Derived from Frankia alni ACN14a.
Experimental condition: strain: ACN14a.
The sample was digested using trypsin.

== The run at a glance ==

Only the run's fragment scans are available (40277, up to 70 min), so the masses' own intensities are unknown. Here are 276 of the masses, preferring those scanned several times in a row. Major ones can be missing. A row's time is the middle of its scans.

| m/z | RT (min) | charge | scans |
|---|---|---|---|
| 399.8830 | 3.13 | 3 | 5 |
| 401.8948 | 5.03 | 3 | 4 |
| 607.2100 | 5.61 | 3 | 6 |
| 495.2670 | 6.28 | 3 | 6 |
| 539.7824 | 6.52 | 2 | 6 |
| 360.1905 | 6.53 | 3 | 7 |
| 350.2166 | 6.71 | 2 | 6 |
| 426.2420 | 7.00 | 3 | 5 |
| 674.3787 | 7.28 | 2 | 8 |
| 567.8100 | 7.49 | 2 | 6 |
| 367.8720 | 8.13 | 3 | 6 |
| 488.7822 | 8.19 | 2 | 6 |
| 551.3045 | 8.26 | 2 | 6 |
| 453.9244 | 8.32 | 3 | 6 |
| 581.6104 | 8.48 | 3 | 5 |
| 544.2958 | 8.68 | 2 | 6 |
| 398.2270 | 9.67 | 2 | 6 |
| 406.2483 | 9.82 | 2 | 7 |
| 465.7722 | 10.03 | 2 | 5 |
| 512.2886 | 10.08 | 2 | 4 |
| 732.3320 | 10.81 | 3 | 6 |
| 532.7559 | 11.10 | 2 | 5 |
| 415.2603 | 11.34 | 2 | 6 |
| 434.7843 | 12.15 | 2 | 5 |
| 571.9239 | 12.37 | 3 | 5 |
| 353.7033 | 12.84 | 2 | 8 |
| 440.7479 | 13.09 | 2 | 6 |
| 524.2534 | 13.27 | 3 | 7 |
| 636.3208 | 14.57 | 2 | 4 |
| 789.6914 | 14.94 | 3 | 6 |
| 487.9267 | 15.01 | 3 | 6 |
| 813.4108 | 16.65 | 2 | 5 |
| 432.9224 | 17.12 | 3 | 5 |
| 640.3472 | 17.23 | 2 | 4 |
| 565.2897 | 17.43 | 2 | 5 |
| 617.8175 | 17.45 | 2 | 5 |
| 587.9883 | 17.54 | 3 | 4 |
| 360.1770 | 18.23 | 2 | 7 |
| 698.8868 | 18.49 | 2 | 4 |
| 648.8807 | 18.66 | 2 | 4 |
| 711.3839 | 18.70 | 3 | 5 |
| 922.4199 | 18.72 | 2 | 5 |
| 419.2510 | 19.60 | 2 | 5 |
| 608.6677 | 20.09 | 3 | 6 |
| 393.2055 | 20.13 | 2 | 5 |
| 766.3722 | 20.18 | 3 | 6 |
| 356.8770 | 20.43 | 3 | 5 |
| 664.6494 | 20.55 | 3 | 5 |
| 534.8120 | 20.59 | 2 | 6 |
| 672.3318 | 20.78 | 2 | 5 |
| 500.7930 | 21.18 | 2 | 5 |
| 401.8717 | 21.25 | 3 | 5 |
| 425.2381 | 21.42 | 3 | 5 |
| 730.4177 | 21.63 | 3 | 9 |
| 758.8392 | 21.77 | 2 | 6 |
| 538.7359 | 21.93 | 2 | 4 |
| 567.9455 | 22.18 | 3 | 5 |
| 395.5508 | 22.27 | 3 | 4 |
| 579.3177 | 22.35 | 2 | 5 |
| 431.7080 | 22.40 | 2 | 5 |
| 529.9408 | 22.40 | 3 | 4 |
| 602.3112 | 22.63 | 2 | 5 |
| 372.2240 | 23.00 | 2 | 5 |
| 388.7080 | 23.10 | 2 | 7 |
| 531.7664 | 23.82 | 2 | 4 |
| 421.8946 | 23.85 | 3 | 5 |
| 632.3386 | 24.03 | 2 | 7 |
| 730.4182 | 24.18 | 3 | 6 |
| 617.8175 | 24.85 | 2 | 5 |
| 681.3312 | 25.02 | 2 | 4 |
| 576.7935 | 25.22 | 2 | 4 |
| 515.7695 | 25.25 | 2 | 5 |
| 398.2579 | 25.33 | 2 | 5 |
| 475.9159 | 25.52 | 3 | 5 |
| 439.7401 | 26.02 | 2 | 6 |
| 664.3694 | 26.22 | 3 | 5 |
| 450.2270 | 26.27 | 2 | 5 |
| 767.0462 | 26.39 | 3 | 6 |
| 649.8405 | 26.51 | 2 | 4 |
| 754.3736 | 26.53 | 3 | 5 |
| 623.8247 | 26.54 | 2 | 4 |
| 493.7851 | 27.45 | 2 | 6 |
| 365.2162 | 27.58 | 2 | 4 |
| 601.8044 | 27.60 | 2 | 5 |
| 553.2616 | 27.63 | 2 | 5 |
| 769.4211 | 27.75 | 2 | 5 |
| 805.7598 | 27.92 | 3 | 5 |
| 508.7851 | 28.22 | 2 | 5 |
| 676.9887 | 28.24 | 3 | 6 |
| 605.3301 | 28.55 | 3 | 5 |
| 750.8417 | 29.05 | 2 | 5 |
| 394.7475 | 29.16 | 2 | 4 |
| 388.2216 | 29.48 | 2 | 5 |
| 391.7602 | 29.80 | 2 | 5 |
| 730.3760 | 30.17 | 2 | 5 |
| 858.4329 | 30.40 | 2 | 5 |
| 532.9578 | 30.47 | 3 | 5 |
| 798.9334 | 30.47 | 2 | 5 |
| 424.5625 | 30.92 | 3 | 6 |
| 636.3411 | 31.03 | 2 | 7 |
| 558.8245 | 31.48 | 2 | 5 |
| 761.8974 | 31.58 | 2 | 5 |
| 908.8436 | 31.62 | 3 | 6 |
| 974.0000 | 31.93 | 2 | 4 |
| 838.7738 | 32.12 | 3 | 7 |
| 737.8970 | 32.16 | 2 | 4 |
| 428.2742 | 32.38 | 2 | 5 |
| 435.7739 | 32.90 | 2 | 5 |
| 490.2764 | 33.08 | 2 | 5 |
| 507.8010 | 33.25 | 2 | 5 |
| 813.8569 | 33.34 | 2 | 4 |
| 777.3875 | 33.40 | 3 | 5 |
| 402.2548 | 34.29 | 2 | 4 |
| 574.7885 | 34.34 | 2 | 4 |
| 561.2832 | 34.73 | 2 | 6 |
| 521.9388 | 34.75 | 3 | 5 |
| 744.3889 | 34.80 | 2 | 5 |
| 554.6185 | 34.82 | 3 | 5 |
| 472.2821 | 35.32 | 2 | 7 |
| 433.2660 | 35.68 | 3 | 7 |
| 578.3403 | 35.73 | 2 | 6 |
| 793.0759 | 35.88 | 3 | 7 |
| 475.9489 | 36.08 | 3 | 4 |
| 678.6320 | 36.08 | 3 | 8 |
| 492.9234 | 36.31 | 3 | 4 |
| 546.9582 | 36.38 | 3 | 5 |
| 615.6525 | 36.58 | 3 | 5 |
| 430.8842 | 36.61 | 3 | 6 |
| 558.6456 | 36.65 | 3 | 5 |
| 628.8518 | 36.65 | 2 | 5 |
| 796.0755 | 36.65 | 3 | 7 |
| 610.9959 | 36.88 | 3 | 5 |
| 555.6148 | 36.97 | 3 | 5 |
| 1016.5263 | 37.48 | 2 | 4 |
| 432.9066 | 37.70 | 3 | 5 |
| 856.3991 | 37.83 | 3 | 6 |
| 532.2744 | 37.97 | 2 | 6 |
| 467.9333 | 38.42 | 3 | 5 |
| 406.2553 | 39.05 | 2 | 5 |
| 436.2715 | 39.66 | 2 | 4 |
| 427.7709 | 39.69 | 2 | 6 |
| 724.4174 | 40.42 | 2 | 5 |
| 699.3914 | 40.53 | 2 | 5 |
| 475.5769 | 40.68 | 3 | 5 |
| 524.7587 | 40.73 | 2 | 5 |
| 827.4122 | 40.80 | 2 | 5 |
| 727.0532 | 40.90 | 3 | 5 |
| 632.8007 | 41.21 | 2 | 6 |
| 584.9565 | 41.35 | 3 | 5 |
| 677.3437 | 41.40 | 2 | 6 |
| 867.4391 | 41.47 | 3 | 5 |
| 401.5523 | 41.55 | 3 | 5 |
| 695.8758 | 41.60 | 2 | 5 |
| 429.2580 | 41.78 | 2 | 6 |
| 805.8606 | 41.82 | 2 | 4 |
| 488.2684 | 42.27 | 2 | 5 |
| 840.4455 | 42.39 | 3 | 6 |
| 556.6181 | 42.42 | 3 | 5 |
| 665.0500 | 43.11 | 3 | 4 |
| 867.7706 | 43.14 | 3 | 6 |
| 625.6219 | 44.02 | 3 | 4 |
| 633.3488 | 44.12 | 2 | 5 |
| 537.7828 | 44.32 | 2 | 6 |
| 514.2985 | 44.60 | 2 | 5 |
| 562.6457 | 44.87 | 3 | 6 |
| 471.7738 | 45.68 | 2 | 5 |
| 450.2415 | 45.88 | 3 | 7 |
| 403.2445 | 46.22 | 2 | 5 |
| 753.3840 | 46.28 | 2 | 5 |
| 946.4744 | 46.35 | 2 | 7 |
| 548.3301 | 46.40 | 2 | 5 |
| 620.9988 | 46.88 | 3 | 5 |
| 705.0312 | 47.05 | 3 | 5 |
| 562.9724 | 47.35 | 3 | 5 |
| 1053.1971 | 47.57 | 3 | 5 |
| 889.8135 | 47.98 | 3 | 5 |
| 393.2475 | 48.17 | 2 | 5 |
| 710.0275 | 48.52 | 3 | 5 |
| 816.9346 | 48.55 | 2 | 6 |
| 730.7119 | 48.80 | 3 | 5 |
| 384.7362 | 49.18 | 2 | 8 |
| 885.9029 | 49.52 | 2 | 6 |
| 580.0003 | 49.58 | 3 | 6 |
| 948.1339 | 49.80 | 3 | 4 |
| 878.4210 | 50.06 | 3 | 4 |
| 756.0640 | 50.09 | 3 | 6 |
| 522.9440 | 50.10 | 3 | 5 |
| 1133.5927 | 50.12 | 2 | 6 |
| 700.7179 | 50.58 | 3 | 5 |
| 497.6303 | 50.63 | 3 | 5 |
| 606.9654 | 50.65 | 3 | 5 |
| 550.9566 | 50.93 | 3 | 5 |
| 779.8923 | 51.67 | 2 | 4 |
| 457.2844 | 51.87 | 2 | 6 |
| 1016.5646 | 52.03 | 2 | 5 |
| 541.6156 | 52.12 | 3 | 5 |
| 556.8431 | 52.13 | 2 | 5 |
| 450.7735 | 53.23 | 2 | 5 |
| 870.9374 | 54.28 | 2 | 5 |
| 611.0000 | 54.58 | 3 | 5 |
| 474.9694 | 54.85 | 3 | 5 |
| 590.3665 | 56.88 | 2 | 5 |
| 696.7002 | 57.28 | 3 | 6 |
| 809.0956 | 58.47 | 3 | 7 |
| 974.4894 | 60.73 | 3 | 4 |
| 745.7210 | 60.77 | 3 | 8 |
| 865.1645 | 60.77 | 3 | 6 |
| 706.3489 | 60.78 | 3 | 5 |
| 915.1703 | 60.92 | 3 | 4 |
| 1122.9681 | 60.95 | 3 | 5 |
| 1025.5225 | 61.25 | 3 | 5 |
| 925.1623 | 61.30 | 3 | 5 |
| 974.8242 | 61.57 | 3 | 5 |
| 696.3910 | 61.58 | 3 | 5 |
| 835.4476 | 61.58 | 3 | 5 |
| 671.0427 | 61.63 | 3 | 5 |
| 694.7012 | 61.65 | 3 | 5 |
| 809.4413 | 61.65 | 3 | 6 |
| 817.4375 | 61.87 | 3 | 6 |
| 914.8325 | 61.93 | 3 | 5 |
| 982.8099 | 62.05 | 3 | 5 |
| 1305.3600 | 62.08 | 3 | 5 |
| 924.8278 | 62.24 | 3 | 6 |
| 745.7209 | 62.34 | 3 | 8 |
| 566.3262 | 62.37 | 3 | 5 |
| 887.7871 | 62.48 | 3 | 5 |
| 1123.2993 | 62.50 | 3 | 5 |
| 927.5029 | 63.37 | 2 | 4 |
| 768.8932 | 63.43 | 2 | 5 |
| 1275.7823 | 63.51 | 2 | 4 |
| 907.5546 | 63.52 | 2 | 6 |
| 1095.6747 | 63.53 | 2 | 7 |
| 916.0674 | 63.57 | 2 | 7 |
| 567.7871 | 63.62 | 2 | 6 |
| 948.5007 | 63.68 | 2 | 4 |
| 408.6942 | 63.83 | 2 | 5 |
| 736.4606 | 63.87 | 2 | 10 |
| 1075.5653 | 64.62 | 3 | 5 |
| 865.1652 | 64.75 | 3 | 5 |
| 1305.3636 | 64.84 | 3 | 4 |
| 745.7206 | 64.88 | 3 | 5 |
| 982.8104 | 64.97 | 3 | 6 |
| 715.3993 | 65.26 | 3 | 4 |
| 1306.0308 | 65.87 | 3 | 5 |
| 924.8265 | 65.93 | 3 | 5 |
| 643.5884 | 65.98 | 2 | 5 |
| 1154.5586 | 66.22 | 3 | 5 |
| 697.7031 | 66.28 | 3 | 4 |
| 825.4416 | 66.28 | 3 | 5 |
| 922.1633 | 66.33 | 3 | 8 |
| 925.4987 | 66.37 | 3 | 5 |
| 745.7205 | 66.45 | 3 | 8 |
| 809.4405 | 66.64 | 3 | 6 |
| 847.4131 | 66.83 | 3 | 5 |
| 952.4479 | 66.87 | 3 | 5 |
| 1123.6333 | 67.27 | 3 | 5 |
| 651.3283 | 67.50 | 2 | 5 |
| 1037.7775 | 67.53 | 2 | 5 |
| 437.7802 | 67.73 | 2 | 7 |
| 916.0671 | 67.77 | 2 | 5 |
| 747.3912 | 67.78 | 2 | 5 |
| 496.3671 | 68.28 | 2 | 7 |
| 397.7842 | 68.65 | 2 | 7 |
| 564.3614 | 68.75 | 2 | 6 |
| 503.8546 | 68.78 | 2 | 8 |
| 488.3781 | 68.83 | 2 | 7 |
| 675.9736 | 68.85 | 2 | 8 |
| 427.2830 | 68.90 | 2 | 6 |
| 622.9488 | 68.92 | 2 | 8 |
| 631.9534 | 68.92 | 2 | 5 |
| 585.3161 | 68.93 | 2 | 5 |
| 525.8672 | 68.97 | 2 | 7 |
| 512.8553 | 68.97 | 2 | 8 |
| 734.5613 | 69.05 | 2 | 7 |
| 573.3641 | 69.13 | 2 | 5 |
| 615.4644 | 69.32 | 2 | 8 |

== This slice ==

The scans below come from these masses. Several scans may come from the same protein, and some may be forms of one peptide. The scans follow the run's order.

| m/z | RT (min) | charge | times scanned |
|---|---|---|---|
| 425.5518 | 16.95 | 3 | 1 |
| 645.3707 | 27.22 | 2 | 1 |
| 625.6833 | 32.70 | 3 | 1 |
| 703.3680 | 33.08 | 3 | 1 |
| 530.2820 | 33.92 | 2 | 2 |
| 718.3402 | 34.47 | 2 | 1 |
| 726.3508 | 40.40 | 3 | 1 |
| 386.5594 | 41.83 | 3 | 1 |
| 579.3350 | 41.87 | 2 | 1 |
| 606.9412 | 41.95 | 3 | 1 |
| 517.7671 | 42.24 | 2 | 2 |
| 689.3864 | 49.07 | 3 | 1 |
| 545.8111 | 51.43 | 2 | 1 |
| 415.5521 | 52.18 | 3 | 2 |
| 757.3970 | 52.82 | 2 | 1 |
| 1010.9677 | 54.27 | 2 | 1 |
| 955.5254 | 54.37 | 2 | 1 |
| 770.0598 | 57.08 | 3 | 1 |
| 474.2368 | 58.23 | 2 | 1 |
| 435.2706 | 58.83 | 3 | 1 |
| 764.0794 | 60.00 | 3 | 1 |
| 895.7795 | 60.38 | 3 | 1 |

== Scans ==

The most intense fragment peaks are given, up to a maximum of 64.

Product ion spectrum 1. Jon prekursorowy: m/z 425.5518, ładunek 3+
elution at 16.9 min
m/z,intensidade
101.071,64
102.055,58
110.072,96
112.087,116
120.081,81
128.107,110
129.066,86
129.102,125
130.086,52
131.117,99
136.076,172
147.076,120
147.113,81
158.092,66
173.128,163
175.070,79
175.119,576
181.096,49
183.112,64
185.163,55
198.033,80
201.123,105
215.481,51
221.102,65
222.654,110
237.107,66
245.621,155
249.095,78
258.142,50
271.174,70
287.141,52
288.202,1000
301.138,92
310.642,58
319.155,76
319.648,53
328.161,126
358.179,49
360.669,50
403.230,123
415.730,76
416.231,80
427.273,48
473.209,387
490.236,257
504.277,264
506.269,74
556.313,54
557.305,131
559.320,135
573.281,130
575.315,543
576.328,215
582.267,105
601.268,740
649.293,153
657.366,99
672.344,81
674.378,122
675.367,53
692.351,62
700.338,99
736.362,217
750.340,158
Annotated peaks: 175.119 -> y1; 288.202 -> y2; 403.230 -> y3; 504.277 -> y4; 575.315 -> y5; 674.378 -> y6; 358.179 -> b3; 473.209 -> b4; 237.107 -> b4++; 601.268 -> b5; 301.138 -> b5++; 700.338 -> b6; 158.092 -> y1-NH3; 271.174 -> y2-NH3; 557.305 -> y5-H2O; 672.344 -> a6; 101.071 -> imm Q; 112.087 -> imm R-NH3
Assignment: SRNDQVATDLR (prob. 99%)
Protein: Argininosuccinate lyase (argH, Q0RFB3)

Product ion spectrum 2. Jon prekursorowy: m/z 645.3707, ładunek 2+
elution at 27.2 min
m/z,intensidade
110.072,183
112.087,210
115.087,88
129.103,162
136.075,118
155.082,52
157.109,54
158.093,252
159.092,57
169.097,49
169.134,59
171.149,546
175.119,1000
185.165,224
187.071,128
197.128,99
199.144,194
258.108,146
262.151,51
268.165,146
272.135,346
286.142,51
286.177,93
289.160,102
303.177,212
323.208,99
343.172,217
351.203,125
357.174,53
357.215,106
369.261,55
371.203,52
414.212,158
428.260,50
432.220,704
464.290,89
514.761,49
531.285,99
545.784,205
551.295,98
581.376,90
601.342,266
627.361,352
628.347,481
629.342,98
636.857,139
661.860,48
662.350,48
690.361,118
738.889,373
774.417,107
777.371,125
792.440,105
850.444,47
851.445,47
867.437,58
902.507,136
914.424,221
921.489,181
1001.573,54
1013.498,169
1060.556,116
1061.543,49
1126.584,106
Annotated peaks: 175.119 -> y1; 289.160 -> y3; 551.295 -> y5; 792.440 -> y7; 921.489 -> y8; 369.261 -> b3; 902.507 -> b7; 1001.573 -> b8; 157.109 -> y1-H2O; 158.093 -> y1-NH3; 272.135 -> y3-NH3; 371.203 -> y4-NH3; 1060.556 -> y9-NH3; 185.165 -> a2; 636.857 -> parent-NH3++; 414.212 -> int. REQ; 112.087 -> imm R-NH3; 136.075 -> imm Y
Assignment: VIREQLYVGGR (prob. 99%)
Protein: Aldehyde dehydrogenase (FRAAL4196, Q0RI34)
Probably co-isolated: VVGEAPGPVLVHC[Carbamidomethyl]AAGKDR, charge 3, m/z 644.68; its peaks: 199.144 -> b2; 777.371 -> y7; 914.424 -> y8; 1013.498 -> y9; 1126.584 -> y10

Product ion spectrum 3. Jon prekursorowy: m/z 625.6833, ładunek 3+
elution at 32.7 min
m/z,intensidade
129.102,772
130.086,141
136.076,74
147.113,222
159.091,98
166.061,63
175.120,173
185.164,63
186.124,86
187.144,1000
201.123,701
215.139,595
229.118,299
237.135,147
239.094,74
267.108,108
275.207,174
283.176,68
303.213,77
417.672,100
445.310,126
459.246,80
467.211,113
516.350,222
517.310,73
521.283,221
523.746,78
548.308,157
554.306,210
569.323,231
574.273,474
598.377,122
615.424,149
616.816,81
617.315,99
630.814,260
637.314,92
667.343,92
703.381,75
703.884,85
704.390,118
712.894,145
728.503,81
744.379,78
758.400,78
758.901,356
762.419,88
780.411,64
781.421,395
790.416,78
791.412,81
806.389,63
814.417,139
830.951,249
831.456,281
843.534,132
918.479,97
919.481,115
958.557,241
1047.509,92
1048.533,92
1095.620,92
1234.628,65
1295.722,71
Annotated peaks: 147.113 -> y1; 275.207 -> y2; 445.310 -> y4; 516.350 -> y5; 615.424 -> y6; 728.503 -> y7; 843.534 -> y8; 958.557 -> y9; 1095.620 -> y10; 548.308 -> y10++; 1295.722 -> y12; 712.894 -> y13++; 781.421 -> y14++; 521.283 -> y14+++; 830.951 -> y15++; 554.306 -> y15+++; 215.139 -> b2; 667.343 -> b6; 459.246 -> b8++; 574.273 -> b10++; 630.814 -> b11++; 744.379 -> b14++; 129.102 -> y1-H2O; 130.086 -> y1-NH3; 703.884 -> y13-H2O++; 762.419 -> b7-H2O; 187.144 -> a2; 201.123 -> int. SI; 229.118 -> int. DL; 237.135 -> int. VH; 267.108 -> int. HE; 704.390 -> y13-H2O++ isotope; 831.456 -> y15++ isotope
Assignment: TLVHESIHDDLVAGLKK (prob. 99%)
Protein: Aldehyde dehydrogenase (FRAAL4196, Q0RI34)

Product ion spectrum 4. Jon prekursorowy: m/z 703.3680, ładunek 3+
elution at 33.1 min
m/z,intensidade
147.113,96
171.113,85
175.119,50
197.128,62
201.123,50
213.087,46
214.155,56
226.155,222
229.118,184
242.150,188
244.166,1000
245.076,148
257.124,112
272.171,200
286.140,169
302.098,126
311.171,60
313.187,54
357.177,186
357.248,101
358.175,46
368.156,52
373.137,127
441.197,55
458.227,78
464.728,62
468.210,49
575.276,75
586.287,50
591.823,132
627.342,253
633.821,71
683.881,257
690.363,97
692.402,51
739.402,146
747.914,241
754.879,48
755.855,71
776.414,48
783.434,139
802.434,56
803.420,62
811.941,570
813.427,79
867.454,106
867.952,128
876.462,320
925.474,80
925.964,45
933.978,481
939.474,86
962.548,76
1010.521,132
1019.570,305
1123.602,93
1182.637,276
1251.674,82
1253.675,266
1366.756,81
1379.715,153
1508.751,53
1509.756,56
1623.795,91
Annotated peaks: 147.113 -> y1; 244.166 -> y2; 357.248 -> y3; 692.402 -> y6; 962.548 -> y9; 1019.570 -> y10; 1182.637 -> y11; 591.823 -> y11++; 1253.675 -> y12; 627.342 -> y12++; 1366.756 -> y13; 683.881 -> y13++; 747.914 -> y14++; 783.434 -> y15++; 811.941 -> y16++; 876.462 -> y17++; 933.978 -> y18++; 242.150 -> b3; 357.177 -> b4; 226.155 -> y2-H2O; 739.402 -> y14-NH3++; 803.420 -> y16-NH3++; 867.454 -> y17-H2O++; 867.952 -> y17-NH3++; 925.474 -> y18-NH3++; 1010.521 -> y20-NH3++; 468.210 -> b5-H2O; 214.155 -> a3; 171.113 -> int. GL; 201.123 -> int. LD-CO; 229.118 -> int. LD; 245.076 -> int. DE; 257.124 -> int. GAQ; 286.140 -> int. GLD; 302.098 -> int. DEG; 313.187 -> int. AQL; 373.137 -> int. DEGA
Assignment: AGLDEGAQLAYGGGRPTHLPK (prob. 99%)
Protein: Aldehyde dehydrogenase (FRAAL4196, Q0RI34)

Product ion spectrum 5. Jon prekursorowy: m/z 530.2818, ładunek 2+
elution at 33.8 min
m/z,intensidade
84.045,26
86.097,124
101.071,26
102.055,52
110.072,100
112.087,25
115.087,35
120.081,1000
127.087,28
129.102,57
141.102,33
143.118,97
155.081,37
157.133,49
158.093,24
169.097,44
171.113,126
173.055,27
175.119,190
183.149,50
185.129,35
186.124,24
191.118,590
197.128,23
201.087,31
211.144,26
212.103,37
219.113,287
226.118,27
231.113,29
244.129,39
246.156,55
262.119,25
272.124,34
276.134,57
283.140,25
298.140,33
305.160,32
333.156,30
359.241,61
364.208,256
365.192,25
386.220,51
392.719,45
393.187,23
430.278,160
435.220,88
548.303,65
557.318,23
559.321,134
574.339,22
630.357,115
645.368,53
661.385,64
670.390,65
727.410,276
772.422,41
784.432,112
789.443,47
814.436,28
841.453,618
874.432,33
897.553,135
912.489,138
Annotated peaks: 175.119 -> y1; 246.156 -> y2; 359.241 -> y3; 430.278 -> y4; 559.321 -> y5; 630.357 -> y6; 727.410 -> y7; 364.208 -> y7++; 784.432 -> y8; 392.719 -> y8++; 841.453 -> y9; 912.489 -> y10; 219.113 -> b2; 276.134 -> b3; 333.156 -> b4; 158.093 -> y1-NH3; 191.118 -> a2; 305.160 -> a4; 127.087 -> int. GP-CO; 141.102 -> int. PA-CO; 155.081 -> int. GP; 157.133 -> int. AL-CO; 169.097 -> int. PA; 185.129 -> int. AL; 201.087 -> int. AE; 212.103 -> int. GGP; 226.118 -> int. GPA; 272.124 -> int. AEA; 283.140 -> int. AGGP; 298.140 -> int. PAE; 84.045 -> imm E-H2O; 86.097 -> imm L/I; 102.055 -> imm E; 112.087 -> imm R-NH3; 120.081 -> imm F
Assignment: FAGGPAEALAR (prob. 99%)
Protein: Argininosuccinate lyase (argH, Q0RFB3)

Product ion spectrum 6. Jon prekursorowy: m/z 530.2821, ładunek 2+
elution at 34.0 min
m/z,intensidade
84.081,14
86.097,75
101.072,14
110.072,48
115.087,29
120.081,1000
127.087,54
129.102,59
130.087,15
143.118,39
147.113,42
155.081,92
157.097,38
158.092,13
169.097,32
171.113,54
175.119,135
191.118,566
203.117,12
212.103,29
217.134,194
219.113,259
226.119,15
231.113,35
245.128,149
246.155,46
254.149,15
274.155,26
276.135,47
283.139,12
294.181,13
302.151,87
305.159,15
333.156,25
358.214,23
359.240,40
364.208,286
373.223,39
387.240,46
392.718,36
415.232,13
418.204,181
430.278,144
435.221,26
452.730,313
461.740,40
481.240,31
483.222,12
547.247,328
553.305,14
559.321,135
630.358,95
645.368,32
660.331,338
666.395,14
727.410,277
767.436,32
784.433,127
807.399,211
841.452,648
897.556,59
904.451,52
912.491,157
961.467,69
The same precursor as scan 5 and at about the same time. The peaks in common include that scan's y5, y6, y7, y7++, y8, y8++, y9 and y10.
Annotated peaks: 175.119 -> y1; 246.155 -> y2; 359.240 -> y3; 430.278 -> y4; 559.321 -> y5; 630.358 -> y6; 727.410 -> y7; 364.208 -> y7++; 784.433 -> y8; 392.718 -> y8++; 841.452 -> y9; 912.491 -> y10; 219.113 -> b2; 276.135 -> b3; 333.156 -> b4; 158.092 -> y1-NH3; 191.118 -> a2; 305.159 -> a4; 127.087 -> int. GP-CO; 155.081 -> int. GP; 169.097 -> int. PA; 212.103 -> int. GGP; 226.119 -> int. GPA; 283.139 -> int. AGGP; 86.097 -> imm L/I; 120.081 -> imm F
Assignment: FAGGPAEALAR (prob. 99%)
Protein: Argininosuccinate lyase (argH, Q0RFB3)

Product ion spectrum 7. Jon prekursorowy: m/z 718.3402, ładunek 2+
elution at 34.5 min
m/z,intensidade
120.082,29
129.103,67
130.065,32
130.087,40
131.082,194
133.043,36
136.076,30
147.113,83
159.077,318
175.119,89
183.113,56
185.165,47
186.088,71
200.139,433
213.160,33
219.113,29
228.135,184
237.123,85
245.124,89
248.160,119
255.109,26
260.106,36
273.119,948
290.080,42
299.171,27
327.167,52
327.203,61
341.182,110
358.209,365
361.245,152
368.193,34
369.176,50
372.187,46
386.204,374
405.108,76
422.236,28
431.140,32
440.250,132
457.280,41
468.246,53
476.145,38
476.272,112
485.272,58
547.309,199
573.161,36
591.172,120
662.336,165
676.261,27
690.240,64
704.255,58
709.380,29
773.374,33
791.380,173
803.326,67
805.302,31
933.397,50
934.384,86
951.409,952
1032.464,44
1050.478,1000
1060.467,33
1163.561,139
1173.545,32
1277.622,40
Annotated peaks: 147.113 -> y1; 248.160 -> y2; 361.245 -> y3; 476.272 -> y4; 547.309 -> y5; 662.336 -> y6; 791.380 -> y7; 951.409 -> y8; 1050.478 -> y9; 1163.561 -> y10; 159.077 -> b2; 273.119 -> b3; 386.204 -> b4; 485.272 -> b5; 129.103 -> y1-H2O; 130.087 -> y1-NH3; 773.374 -> y7-H2O; 933.397 -> y8-H2O; 934.384 -> y8-NH3; 1032.464 -> y9-H2O; 255.109 -> b3-H2O; 368.193 -> b4-H2O; 369.176 -> b4-NH3; 468.246 -> b5-NH3; 131.082 -> a2; 245.124 -> a3; 358.209 -> a4; 457.280 -> a5; 185.165 -> int. IV-CO; 186.088 -> int. AN; 200.139 -> int. NI-CO; 213.160 -> int. IV; 228.135 -> int. NI; 260.106 -> int. VC[Carbamidomethyl]; 290.080 -> int. C[Carbamidomethyl]E; 299.171 -> int. ANI; 327.203 -> int. NIV; 405.108 -> int. C[Carbamidomethyl]ED; 431.140 -> int. EDAD; 476.145 -> int. C[Carbamidomethyl]EDA; 133.043 -> imm C(cam)
Assignment: SANIVC[Carbamidomethyl]EDADLTK (prob. 99%)
Protein: Aldehyde dehydrogenase (FRAAL4196, Q0RI34)

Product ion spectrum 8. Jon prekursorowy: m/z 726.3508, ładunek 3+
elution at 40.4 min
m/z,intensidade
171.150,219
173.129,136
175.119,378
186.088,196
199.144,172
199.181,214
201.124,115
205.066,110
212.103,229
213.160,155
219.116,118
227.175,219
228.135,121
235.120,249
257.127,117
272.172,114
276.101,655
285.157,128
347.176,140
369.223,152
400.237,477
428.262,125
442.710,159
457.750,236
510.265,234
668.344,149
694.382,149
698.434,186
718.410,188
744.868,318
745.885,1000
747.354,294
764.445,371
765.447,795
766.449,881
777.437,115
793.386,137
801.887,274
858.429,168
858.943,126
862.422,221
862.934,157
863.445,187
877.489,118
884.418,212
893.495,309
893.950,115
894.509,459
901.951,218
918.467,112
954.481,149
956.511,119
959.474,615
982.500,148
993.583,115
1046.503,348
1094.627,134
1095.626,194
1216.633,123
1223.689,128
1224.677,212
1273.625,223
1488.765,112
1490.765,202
Annotated peaks: 668.344 -> y6; 862.422 -> y8; 959.474 -> y9; 1046.503 -> y10; 1216.633 -> y12; 1273.625 -> y13; 744.868 -> y16++; 801.887 -> y17++; 858.429 -> y18++; 901.951 -> y19++; 276.101 -> b3; 793.386 -> y17-NH3++; 212.103 -> b3-CH4SO; 228.135 -> int. GGL; 285.157 -> int. LNG
Assignment: AGM[Oxidation]VSLNGGTGGLSPHGPFGGYK (prob. 99%)
Protein: Aldehyde dehydrogenase (FRAAL4196, Q0RI34)

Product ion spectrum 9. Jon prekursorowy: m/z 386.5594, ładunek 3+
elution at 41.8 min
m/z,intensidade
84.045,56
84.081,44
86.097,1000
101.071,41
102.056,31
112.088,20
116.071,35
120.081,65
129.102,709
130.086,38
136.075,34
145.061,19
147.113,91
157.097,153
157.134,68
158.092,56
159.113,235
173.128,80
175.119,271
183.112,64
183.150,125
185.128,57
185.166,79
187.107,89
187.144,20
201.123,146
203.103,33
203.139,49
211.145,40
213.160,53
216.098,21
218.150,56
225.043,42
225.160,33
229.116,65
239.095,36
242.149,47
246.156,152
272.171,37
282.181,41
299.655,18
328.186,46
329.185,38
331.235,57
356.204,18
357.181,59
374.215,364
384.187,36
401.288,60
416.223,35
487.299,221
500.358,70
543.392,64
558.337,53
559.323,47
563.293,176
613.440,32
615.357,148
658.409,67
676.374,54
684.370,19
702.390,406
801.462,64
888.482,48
Annotated peaks: 175.119 -> y1; 246.156 -> y2; 374.215 -> y3; 487.299 -> y4; 558.337 -> y5; 615.357 -> y6; 702.390 -> y7; 801.462 -> y8; 888.482 -> y9; 157.097 -> b2; 158.092 -> y1-NH3; 356.204 -> y3-H2O; 129.102 -> a2; 145.061 -> int. SG; 157.134 -> int. AL-CO; 159.113 -> int. SV-CO; 173.128 -> int. LS-CO; 183.112 -> int. LS-H2O; 185.128 -> int. AL; 185.166 -> int. VL-CO; 187.107 -> int. SV; 201.123 -> int. LS; 213.160 -> int. VL; 216.098 -> int. SGA; 242.149 -> int. LQ; 84.045 -> imm Q-NH3; 86.097 -> imm L/I; 101.071 -> imm Q; 112.088 -> imm R-NH3
Assignment: GVLSVSGALQAR (prob. 99%)
Protein: Argininosuccinate lyase (argH, Q0RFB3)

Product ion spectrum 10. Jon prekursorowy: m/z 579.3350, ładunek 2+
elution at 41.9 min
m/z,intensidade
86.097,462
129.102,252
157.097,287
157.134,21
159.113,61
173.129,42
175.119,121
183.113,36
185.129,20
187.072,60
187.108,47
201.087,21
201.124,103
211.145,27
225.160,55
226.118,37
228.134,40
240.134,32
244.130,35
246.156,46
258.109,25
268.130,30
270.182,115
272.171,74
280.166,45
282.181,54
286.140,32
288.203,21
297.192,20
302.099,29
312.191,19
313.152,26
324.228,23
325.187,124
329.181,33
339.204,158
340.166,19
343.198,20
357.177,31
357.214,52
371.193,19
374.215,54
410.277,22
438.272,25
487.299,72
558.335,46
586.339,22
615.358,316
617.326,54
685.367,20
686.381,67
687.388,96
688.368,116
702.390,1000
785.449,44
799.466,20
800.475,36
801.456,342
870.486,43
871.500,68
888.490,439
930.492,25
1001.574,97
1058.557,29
The same neutral mass as scan 9, in a different charge state and at about the same time. The peaks in common include that scan's y2, y3, y4, y5, y6, y7, y8 and y9.
Annotated peaks: 175.119 -> y1; 246.156 -> y2; 374.215 -> y3; 487.299 -> y4; 558.335 -> y5; 615.358 -> y6; 702.390 -> y7; 801.456 -> y8; 888.490 -> y9; 1001.574 -> y10; 157.097 -> b2; 270.182 -> b3; 357.214 -> b4; 685.367 -> y7-NH3; 870.486 -> y9-H2O; 339.204 -> b4-H2O; 438.272 -> b5-H2O; 129.102 -> a2; 157.134 -> int. AL-CO; 159.113 -> int. SV-CO; 173.129 -> int. LS-CO; 183.113 -> int. LS-H2O; 185.129 -> int. AL; 187.108 -> int. SV; 201.124 -> int. LS; 226.118 -> int. VSG-H2O; 244.130 -> int. VSG; 329.181 -> int. SGAL; 86.097 -> imm L/I
Assignment: GVLSVSGALQAR (prob. 99%)
Protein: Argininosuccinate lyase (argH, Q0RFB3)
Probably co-isolated: VGAELAAELER, charge 2, m/z 579.31; its peaks: 228.134 -> b3; 357.177 -> b4; 617.326 -> y5; 930.492 -> y8

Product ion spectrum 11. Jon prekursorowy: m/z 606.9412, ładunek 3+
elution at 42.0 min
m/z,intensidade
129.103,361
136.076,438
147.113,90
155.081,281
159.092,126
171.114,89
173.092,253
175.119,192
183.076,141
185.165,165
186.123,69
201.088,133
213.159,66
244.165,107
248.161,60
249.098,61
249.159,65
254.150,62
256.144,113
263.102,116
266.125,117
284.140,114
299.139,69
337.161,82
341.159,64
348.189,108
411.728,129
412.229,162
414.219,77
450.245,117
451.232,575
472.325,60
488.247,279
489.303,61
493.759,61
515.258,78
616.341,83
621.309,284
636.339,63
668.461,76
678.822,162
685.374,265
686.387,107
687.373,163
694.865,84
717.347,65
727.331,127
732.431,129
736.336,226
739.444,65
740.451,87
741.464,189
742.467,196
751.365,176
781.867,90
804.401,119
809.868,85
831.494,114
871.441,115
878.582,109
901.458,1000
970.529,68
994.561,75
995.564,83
Annotated peaks: 175.119 -> y1; 488.247 -> y4; 616.341 -> y5; 804.401 -> y7; 901.458 -> y8; 451.232 -> y8++; 621.309 -> y11++; 678.822 -> y12++; 736.336 -> y13++; 809.868 -> y14++; 201.088 -> b2; 727.331 -> y13-H2O++; 183.076 -> b2-H2O; 173.092 -> a2; 341.159 -> int. GPW; 414.219 -> int. PGMK; 159.092 -> imm W
Assignment: EAFDDGPWPGMKPSER (prob. 99%)
Protein: Aldehyde dehydrogenase (FRAAL4196, Q0RI34)

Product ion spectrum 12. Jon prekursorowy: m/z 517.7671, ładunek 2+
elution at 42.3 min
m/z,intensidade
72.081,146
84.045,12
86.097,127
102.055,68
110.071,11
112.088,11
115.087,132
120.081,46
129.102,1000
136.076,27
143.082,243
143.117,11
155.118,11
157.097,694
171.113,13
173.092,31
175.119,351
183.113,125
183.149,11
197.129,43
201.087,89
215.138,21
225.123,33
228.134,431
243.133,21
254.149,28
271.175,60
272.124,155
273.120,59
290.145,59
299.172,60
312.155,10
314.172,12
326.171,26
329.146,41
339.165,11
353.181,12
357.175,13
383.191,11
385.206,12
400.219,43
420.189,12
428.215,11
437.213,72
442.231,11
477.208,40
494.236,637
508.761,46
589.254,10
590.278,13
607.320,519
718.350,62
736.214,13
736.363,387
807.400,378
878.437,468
Annotated peaks: 175.119 -> y1; 290.145 -> y2; 437.213 -> y3; 494.236 -> y4; 607.320 -> y5; 736.363 -> y6; 807.400 -> y7; 878.437 -> y8; 157.097 -> b2; 228.134 -> b3; 299.172 -> b4; 428.215 -> b5; 273.120 -> y2-NH3; 420.189 -> y3-NH3; 477.208 -> y4-NH3; 718.350 -> y6-H2O; 129.102 -> a2; 271.175 -> a4; 400.219 -> a5; 508.761 -> parent-H2O++; 115.087 -> int. AA-CO; 143.082 -> int. AA; 143.117 -> int. VA-CO; 171.113 -> int. VA; 173.092 -> int. AE-CO; 201.087 -> int. AE; 215.138 -> int. EL-CO; 225.123 -> int. EL-H2O; 243.133 -> int. EL; 272.124 -> int. AAE; 314.172 -> int. AEL; 385.206 -> int. AAEL; 72.081 -> imm V; 84.045 -> imm E-H2O; 86.097 -> imm L/I; 102.055 -> imm E; 112.088 -> imm R-NH3; 120.081 -> imm F
Assignment: GVAAELGFDR (prob. 99%)
Protein: Argininosuccinate lyase (argH, Q0RFB3)

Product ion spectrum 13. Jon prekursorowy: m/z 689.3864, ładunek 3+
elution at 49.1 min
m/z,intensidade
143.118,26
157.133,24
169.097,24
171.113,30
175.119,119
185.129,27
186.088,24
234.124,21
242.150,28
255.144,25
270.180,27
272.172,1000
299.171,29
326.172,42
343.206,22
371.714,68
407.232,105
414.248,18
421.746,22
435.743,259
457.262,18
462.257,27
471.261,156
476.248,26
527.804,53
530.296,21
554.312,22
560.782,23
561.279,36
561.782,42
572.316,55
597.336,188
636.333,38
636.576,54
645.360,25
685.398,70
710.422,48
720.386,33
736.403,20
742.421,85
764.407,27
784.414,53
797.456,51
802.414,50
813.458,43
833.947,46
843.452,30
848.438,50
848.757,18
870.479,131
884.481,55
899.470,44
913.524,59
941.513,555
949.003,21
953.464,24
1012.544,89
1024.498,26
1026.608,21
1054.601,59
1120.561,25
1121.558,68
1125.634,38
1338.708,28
Annotated peaks: 175.119 -> y1; 272.172 -> y2; 597.336 -> y5; 299.171 -> y5++; 710.422 -> y6; 797.456 -> y7; 884.481 -> y8; 1012.544 -> y10; 414.248 -> b4; 572.316 -> b6; 685.398 -> b7; 343.206 -> b7++; 742.421 -> b8; 371.714 -> b8++; 813.458 -> b9; 407.232 -> b9++; 870.479 -> b10; 435.743 -> b10++; 941.513 -> b11; 471.261 -> b11++; 1054.601 -> b12; 527.804 -> b12++; 1125.634 -> b13; 255.144 -> y2-NH3; 462.257 -> b11-H2O++; 1338.708 -> b16-H2O; 913.524 -> a11; 1026.608 -> a12; 143.118 -> int. LG-CO; 157.133 -> int. AL-CO; 171.113 -> int. LG; 185.129 -> int. AL; 186.088 -> int. GAG; 242.150 -> int. ALG; 326.172 -> int. PLD
Assignment: RASVSALGAGALAGSSLPLDPR (prob. 99%)
Protein: Argininosuccinate lyase (argH, Q0RFB3)

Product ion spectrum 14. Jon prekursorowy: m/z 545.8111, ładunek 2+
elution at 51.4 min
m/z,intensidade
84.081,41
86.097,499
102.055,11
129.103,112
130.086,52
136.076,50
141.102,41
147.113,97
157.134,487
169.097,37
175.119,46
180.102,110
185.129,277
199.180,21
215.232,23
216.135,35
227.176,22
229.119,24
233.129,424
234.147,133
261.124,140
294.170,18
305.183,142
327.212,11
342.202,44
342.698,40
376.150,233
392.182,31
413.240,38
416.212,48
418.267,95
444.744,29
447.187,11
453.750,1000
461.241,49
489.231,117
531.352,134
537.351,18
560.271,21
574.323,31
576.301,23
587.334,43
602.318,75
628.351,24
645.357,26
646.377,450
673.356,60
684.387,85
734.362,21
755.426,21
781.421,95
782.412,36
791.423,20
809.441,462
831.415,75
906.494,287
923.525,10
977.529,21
Annotated peaks: 147.113 -> y1; 234.147 -> y2; 305.183 -> y3; 418.267 -> y4; 531.352 -> y5; 646.377 -> y6; 809.441 -> y7; 906.494 -> y8; 453.750 -> y8++; 977.529 -> y9; 185.129 -> b2; 560.271 -> b5; 673.356 -> b6; 129.103 -> y1-H2O; 130.086 -> y1-NH3; 216.135 -> y2-H2O; 791.423 -> y7-H2O; 444.744 -> y8-H2O++; 157.134 -> a2; 645.357 -> a6; 141.102 -> int. AP-CO; 169.097 -> int. AP; 199.180 -> int. LL-CO; 227.176 -> int. LL; 229.119 -> int. DL; 233.129 -> int. PY-CO; 261.124 -> int. PY; 342.202 -> int. DLL; 376.150 -> int. PYD; 392.182 -> int. YDL; 413.240 -> int. DLLA; 447.187 -> int. APYD; 489.231 -> int. PYDL; 602.318 -> int. PYDLL; 84.081 -> imm K-NH3; 86.097 -> imm L/I; 136.076 -> imm Y
Assignment: LAPYDLLASK (prob. 99%)
Protein: Argininosuccinate lyase (argH, Q0RFB3)
Probably co-isolated: RGLPLEDVAPPAMLR, charge 3, m/z 545.64; its peaks: 175.119 -> y1; 327.212 -> b3; 537.351 -> b5; 587.334 -> y5; 684.387 -> y6; 755.426 -> y7; 781.421 -> b7

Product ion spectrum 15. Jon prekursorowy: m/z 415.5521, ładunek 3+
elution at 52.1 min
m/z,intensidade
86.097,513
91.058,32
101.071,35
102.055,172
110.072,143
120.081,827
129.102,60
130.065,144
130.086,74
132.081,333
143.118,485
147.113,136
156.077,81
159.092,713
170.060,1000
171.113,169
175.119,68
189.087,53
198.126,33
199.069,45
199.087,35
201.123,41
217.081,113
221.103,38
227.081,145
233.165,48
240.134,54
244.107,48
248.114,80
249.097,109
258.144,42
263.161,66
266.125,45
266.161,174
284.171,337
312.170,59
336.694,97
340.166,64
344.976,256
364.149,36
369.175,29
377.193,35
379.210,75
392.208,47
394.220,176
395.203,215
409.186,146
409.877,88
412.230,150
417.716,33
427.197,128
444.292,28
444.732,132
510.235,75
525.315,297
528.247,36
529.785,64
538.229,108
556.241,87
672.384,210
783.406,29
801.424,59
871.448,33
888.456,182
Annotated peaks: 147.113 -> y1; 284.171 -> y2; 412.230 -> y3; 525.315 -> y4; 263.161 -> y4++; 672.384 -> y5; 336.694 -> y5++; 801.424 -> y6; 888.456 -> y7; 444.732 -> y7++; 529.785 -> y9++; 244.107 -> b2; 129.102 -> y1-H2O; 130.086 -> y1-NH3; 266.161 -> y2-H2O; 394.220 -> y3-H2O; 395.203 -> y3-NH3; 392.208 -> y6-H2O++; 409.877 -> parent-NH3+++; 143.118 -> int. GL-CO; 171.113 -> int. GL; 189.087 -> int. SE-CO; 199.069 -> int. SE-H2O; 201.123 -> int. LS; 217.081 -> int. SE; 240.134 -> int. GLS-H2O; 258.144 -> int. GLS; 266.125 -> int. QH; 364.149 -> int. SEF; 379.210 -> int. LQH; 86.097 -> imm L/I; 101.071 -> imm Q; 102.055 -> imm E; 110.072 -> imm H; 120.081 -> imm F; 159.092 -> imm W
Assignment: WGLSEFLQHK (prob. 99%)
Protein: Aldehyde dehydrogenase (FRAAL4196, Q0RI34)

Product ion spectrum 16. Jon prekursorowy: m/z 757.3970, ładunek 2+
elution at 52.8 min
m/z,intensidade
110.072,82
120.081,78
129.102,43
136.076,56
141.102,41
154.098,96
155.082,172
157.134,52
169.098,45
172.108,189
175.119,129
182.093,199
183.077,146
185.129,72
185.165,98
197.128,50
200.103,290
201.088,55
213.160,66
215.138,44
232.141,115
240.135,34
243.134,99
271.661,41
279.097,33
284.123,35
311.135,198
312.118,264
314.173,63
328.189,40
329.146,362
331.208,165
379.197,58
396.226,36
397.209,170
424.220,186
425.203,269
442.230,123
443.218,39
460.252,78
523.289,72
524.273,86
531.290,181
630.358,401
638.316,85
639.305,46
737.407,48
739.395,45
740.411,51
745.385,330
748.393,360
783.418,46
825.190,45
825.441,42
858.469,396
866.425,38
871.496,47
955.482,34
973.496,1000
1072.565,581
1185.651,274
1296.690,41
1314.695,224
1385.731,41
Annotated peaks: 175.119 -> y1; 232.141 -> y2; 331.208 -> y3; 460.252 -> y4; 531.290 -> y5; 630.358 -> y6; 745.385 -> y7; 858.469 -> y8; 973.496 -> y9; 1072.565 -> y10; 1185.651 -> y11; 1314.695 -> y12; 1385.731 -> y13; 200.103 -> b2; 329.146 -> b3; 442.230 -> b4; 955.482 -> y9-H2O; 1296.690 -> y12-H2O; 182.093 -> b2-H2O; 183.077 -> b2-NH3; 311.135 -> b3-H2O; 312.118 -> b3-NH3; 424.220 -> b4-H2O; 425.203 -> b4-NH3; 523.289 -> b5-H2O; 524.273 -> b5-NH3; 638.316 -> b6-H2O; 639.305 -> b6-NH3; 866.425 -> b8-H2O; 172.108 -> a2; 748.393 -> parent-H2O++; 185.165 -> int. LV-CO; 201.088 -> int. AE; 213.160 -> int. LV; 215.138 -> int. EL-CO; 243.134 -> int. EL; 314.173 -> int. AEL; 328.189 -> int. LVD
Assignment: QAELVDLDVAEVGR (prob. 99%)
Protein: Aldehyde dehydrogenase (FRAAL4196, Q0RI34)

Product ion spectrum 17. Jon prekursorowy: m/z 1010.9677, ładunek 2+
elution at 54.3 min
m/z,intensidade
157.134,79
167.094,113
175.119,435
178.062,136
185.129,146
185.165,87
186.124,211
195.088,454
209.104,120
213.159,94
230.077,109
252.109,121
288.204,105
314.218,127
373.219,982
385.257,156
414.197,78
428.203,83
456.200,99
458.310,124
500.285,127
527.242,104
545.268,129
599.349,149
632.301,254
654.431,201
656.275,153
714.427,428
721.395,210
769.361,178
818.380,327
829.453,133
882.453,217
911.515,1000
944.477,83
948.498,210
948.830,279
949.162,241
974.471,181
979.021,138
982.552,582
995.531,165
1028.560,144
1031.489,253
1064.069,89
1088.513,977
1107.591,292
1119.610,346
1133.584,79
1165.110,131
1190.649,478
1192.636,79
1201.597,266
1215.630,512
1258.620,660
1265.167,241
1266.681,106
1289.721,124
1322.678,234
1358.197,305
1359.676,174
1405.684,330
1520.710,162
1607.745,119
Annotated peaks: 175.119 -> y1; 373.219 -> y3; 545.268 -> y5; 632.301 -> y6; 818.380 -> y7; 974.471 -> y9; 1031.489 -> y10; 1088.513 -> y11; 1201.597 -> y12; 1258.620 -> y13; 1405.684 -> y14; 1520.710 -> y15; 1607.745 -> y16; 185.129 -> b2; 414.197 -> b4; 157.134 -> a2
Assignment: LANDSDFGLGGGVWSGDPTR (prob. 99%)
Protein: Aldehyde dehydrogenase (FRAAL4196, Q0RI34)

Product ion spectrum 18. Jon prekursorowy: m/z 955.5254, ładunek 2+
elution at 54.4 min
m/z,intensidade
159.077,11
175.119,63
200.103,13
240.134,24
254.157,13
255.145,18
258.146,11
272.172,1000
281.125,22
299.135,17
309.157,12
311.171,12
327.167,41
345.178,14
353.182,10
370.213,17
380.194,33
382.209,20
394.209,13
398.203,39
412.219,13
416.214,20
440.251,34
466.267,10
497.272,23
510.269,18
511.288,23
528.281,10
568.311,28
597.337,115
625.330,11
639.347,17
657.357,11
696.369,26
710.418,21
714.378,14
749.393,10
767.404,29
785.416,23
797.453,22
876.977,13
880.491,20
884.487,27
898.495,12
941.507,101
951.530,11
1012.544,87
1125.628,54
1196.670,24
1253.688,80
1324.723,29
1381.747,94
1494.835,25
Relative to scan 13, this peptide measures about 156.10 Da lighter. Shared peaks include that scan's y1, y2, y5, y6, y7, y8 and y10. Moved by the same mass: scan 13's b4 to 258.146 (b3 here), b6 to 416.214 (b5 here), b9 to 657.357 (b8 here), b10 to 714.378 (b9 here), b11 to 785.416 (b10 here).
Annotated peaks: 175.119 -> y1; 272.172 -> y2; 597.337 -> y5; 710.418 -> y6; 797.453 -> y7; 884.487 -> y8; 941.507 -> y9; 1012.544 -> y10; 1125.628 -> y11; 1196.670 -> y12; 1253.688 -> y13; 1324.723 -> y14; 1381.747 -> y15; 1494.835 -> y16; 159.077 -> b2; 258.146 -> b3; 345.178 -> b4; 416.214 -> b5; 657.357 -> b8; 714.378 -> b9; 785.416 -> b10; 898.495 -> b11; 255.145 -> y2-NH3; 240.134 -> b3-H2O; 327.167 -> b4-H2O; 398.203 -> b5-H2O; 511.288 -> b6-H2O; 568.311 -> b7-H2O; 639.347 -> b8-H2O; 696.369 -> b9-H2O; 767.404 -> b10-H2O; 880.491 -> b11-H2O; 951.530 -> b12-H2O; 200.103 -> int. AGA
Assignment: ASVSALGAGALAGSSLPLDPR (prob. 99%)
Protein: Argininosuccinate lyase (argH, Q0RFB3)

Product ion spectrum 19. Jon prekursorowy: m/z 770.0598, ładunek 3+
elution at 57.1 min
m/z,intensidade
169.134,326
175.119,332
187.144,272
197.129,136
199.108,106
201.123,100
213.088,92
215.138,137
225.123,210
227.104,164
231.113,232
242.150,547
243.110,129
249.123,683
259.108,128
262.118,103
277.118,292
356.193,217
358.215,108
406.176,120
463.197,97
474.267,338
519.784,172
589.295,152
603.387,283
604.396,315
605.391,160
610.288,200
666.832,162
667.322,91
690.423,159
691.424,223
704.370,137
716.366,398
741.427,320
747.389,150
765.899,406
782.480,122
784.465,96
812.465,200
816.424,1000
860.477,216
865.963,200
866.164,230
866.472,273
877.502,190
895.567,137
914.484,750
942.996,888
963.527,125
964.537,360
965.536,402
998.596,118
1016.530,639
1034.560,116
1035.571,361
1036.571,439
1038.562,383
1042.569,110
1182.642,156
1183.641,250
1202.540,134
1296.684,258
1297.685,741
Annotated peaks: 175.119 -> y1; 474.267 -> y4; 589.295 -> y5; 610.288 -> y10++; 666.832 -> y11++; 716.366 -> y12++; 765.899 -> y13++; 816.424 -> y14++; 865.963 -> y15++; 914.484 -> y16++; 942.996 -> y17++; 1016.530 -> y18++; 277.118 -> b2; 1202.540 -> y10-NH3; 259.108 -> b2-H2O; 406.176 -> b3-H2O; 463.197 -> b4-H2O; 249.123 -> a2; 169.134 -> int. PV-CO; 197.129 -> int. PV; 201.123 -> int. VT; 358.215 -> int. IPF
Assignment: EFFGPVTVVIPFRDDDEAVR (prob. 99%)
Protein: Aldehyde dehydrogenase (FRAAL4196, Q0RI34)
Probably co-isolated: IQNFASWSPFLVK, charge 2, m/z 768.91; its peaks: 242.150 -> b2; 356.193 -> b3; 603.387 -> y5; 690.423 -> y6; 963.527 -> y8

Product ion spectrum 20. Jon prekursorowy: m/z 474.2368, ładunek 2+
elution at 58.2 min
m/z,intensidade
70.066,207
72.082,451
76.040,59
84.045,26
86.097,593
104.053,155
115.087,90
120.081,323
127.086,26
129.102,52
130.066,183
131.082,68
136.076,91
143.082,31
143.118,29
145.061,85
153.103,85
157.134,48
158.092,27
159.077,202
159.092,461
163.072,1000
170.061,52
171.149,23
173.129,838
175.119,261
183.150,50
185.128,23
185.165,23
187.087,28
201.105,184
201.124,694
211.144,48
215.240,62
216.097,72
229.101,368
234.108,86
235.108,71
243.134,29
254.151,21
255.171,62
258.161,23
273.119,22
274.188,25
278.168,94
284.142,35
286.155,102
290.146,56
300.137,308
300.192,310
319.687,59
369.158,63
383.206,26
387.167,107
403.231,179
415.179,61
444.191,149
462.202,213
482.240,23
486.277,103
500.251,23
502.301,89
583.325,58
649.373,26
Annotated peaks: 76.040 -> y1; 163.072 -> y2; 234.108 -> y3; 462.202 -> y5; 201.124 -> b2; 300.192 -> b3; 583.325 -> b5; 145.061 -> y2-H2O; 216.097 -> y3-H2O; 444.191 -> y5-H2O; 173.129 -> a2; 131.082 -> int. AS-CO; 159.077 -> int. AS; 201.105 -> int. PM-CO; 229.101 -> int. PM; 258.161 -> int. VW-CO; 284.142 -> int. WP; 286.155 -> int. VW; 300.137 -> int. PMA; 383.206 -> int. VWP; 415.179 -> int. WPM; 70.066 -> imm P; 72.082 -> imm V; 86.097 -> imm L/I; 104.053 -> imm M; 159.092 -> imm W
Assignment: SLVWPMASG (prob. 99%)
Protein: Aldehyde dehydrogenase (FRAAL4196, Q0RI34)

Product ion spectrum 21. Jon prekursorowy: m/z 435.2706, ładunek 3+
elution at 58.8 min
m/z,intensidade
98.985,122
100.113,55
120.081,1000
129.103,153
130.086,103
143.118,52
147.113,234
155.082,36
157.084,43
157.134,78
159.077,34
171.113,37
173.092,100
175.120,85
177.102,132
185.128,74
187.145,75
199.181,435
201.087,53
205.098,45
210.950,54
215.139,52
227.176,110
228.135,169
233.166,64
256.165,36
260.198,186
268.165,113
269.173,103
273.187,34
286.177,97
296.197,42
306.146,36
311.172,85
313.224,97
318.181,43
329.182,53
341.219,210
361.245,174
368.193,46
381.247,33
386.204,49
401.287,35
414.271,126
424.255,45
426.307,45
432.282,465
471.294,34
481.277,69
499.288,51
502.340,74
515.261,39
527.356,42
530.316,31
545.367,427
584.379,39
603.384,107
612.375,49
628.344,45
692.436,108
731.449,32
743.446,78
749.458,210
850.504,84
Annotated peaks: 147.113 -> y1; 260.198 -> y2; 361.245 -> y3; 432.282 -> y4; 545.367 -> y5; 273.187 -> y5++; 692.436 -> y6; 749.458 -> y7; 850.504 -> y8; 227.176 -> b2; 341.219 -> b4; 612.375 -> b7; 129.103 -> y1-H2O; 130.086 -> y1-NH3; 414.271 -> y4-H2O; 527.356 -> y5-H2O; 731.449 -> y7-H2O; 530.316 -> y11-H2O++; 199.181 -> a2; 313.224 -> a4; 584.379 -> a7; 143.118 -> int. IG-CO; 155.082 -> int. AT-H2O; 157.134 -> int. LA-CO; 159.077 -> int. TG; 171.113 -> int. IG; 173.092 -> int. AT; 177.102 -> int. GF-CO; 185.128 -> int. LA; 187.145 -> int. LT-CO; 205.098 -> int. GF; 215.139 -> int. LT; 228.135 -> int. IGG; 268.165 -> int. LAT-H2O; 286.177 -> int. LAT; 306.146 -> int. TGF; 318.181 -> int. GFL; 329.182 -> int. GGLT; 120.081 -> imm F
Assignment: LIGGLTGFLATLK (prob. 99%)
Protein: Argininosuccinate lyase (argH, Q0RFB3)

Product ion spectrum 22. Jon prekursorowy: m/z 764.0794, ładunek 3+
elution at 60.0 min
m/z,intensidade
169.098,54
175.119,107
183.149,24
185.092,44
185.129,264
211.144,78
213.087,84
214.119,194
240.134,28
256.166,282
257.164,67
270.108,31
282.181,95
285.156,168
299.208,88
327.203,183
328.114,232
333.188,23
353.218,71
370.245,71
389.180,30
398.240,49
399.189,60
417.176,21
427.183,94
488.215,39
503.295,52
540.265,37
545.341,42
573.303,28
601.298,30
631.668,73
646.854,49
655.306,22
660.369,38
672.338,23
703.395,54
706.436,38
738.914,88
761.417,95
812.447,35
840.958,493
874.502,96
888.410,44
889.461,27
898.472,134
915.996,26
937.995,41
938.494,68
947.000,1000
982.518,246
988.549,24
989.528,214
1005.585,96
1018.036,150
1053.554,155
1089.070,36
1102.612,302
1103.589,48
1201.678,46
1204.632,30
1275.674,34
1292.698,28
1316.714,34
Annotated peaks: 175.119 -> y1; 706.436 -> y5; 1005.585 -> y8; 503.295 -> y8++; 1292.698 -> y11; 646.854 -> y11++; 703.395 -> y12++; 738.914 -> y13++; 812.447 -> y14++; 840.958 -> y15++; 898.472 -> y16++; 947.000 -> y17++; 982.518 -> y18++; 1018.036 -> y19++; 1053.554 -> y20++; 1089.070 -> y21++; 185.129 -> b2; 256.166 -> b3; 327.203 -> b4; 398.240 -> b5; 1102.612 -> y9-H2O; 1103.589 -> y9-NH3; 1204.632 -> y10-NH3; 1275.674 -> y11-NH3; 889.461 -> y16-H2O++; 937.995 -> y17-H2O++; 938.494 -> y17-NH3++; 299.208 -> a4; 370.245 -> a5; 169.098 -> int. AP; 185.092 -> int. PD-CO; 213.087 -> int. PD; 214.119 -> int. AAA; 240.134 -> int. AAP; 270.108 -> int. PDG; 285.156 -> int. AAAA; 417.176 -> int. PDGF; 488.215 -> int. PDGFA; 601.298 -> int. PDGFAL
Assignment: LAAAAPDGFALATDVAEYLVRR (prob. 99%)
Protein: Argininosuccinate lyase (argH, Q0RFB3)

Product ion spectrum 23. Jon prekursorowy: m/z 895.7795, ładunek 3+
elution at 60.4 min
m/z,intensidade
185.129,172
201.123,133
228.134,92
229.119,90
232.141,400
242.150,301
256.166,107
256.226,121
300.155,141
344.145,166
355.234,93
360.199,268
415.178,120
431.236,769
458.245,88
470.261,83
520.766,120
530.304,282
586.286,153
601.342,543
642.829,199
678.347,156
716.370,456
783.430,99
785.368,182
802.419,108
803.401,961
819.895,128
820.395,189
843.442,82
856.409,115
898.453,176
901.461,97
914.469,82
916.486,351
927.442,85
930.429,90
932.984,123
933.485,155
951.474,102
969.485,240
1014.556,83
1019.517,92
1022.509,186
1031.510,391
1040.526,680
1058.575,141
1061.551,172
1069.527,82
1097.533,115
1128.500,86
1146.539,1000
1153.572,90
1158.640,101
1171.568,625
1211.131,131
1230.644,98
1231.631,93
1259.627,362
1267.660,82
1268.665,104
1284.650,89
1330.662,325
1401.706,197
Annotated peaks: 232.141 -> y2; 360.199 -> y3; 431.236 -> y4; 530.304 -> y5; 601.342 -> y6; 716.370 -> y7; 803.401 -> y8; 916.486 -> y9; 1031.510 -> y10; 1146.539 -> y11; 1259.627 -> y12; 1330.662 -> y13; 1401.706 -> y14; 242.150 -> b3; 355.234 -> b4; 470.261 -> b5; 785.368 -> b8; 898.453 -> b9; 969.485 -> b10; 1040.526 -> b11; 1171.568 -> b12; 1284.650 -> b13; 951.474 -> b10-H2O; 1022.509 -> b11-H2O; 185.129 -> int. LA; 201.123 -> int. LS; 229.119 -> int. LD; 256.166 -> int. LAA; 300.155 -> int. AID; 344.145 -> int. LDD
Assignment: AGLLDDAELAAMLAAIDDLSDAVAQGR (prob. 90%)
Protein: Argininosuccinate lyase (argH, Q0RFB3)

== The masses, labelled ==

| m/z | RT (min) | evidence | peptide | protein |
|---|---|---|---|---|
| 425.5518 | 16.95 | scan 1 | SRNDQVATDLR | argH |
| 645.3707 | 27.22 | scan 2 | VIREQLYVGGR | Aldehyde dehydrogenase (Q0RI34) |
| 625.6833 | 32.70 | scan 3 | TLVHESIHDDLVAGLKK | Aldehyde dehydrogenase (Q0RI34) |
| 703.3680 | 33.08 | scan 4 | AGLDEGAQLAYGGGRPTHLPK | Aldehyde dehydrogenase (Q0RI34) |
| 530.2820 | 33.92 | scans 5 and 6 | FAGGPAEALAR | argH |
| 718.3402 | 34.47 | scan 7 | SANIVC[Carbamidomethyl]EDADLTK | Aldehyde dehydrogenase (Q0RI34) |
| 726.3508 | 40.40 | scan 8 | AGM[Oxidation]VSLNGGTGGLSPHGPFGGYK | Aldehyde dehydrogenase (Q0RI34) |
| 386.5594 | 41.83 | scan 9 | GVLSVSGALQAR | argH |
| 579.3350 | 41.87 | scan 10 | GVLSVSGALQAR | argH |
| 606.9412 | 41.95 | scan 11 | EAFDDGPWPGMKPSER | Aldehyde dehydrogenase (Q0RI34) |
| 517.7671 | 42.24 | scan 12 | GVAAELGFDR | argH |
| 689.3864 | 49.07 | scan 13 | RASVSALGAGALAGSSLPLDPR | argH |
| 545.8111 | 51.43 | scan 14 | LAPYDLLASK | argH |
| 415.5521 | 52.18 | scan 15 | WGLSEFLQHK | Aldehyde dehydrogenase (Q0RI34) |
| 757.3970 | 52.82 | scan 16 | QAELVDLDVAEVGR | Aldehyde dehydrogenase (Q0RI34) |
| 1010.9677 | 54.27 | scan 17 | LANDSDFGLGGGVWSGDPTR | Aldehyde dehydrogenase (Q0RI34) |
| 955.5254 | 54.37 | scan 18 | ASVSALGAGALAGSSLPLDPR | argH |
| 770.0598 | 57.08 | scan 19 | EFFGPVTVVIPFRDDDEAVR | Aldehyde dehydrogenase (Q0RI34) |
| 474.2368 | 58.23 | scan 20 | SLVWPMASG | Aldehyde dehydrogenase (Q0RI34) |
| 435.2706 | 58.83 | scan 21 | LIGGLTGFLATLK | argH |
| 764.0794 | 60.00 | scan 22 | LAAAAPDGFALATDVAEYLVRR | argH |
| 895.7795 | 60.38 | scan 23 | AGLLDDAELAAMLAAIDDLSDAVAQGR | argH |

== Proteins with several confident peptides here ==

- Scans 1, 5, 6, 9, 10, 12, 13, 14, 18, 21, 22 and 23: 10 peptides of Argininosuccinate lyase (argH, Q0RFB3). These scans cover residues 48-58, 69-78, 87-113, 147-157, 228-259, 338-350, 395-416 and 462-473 of its 504 residues.
- Scans 2, 3, 4, 7, 8, 11, 15, 16, 17, 19 and 20: 11 peptides of Aldehyde dehydrogenase (FRAAL4196, Q0RI34). These scans cover residues 2-12, 53-68, 83-96, 261-273, 296-312, 347-367, 389-428, 438-460 and 471-489 of its 489 residues.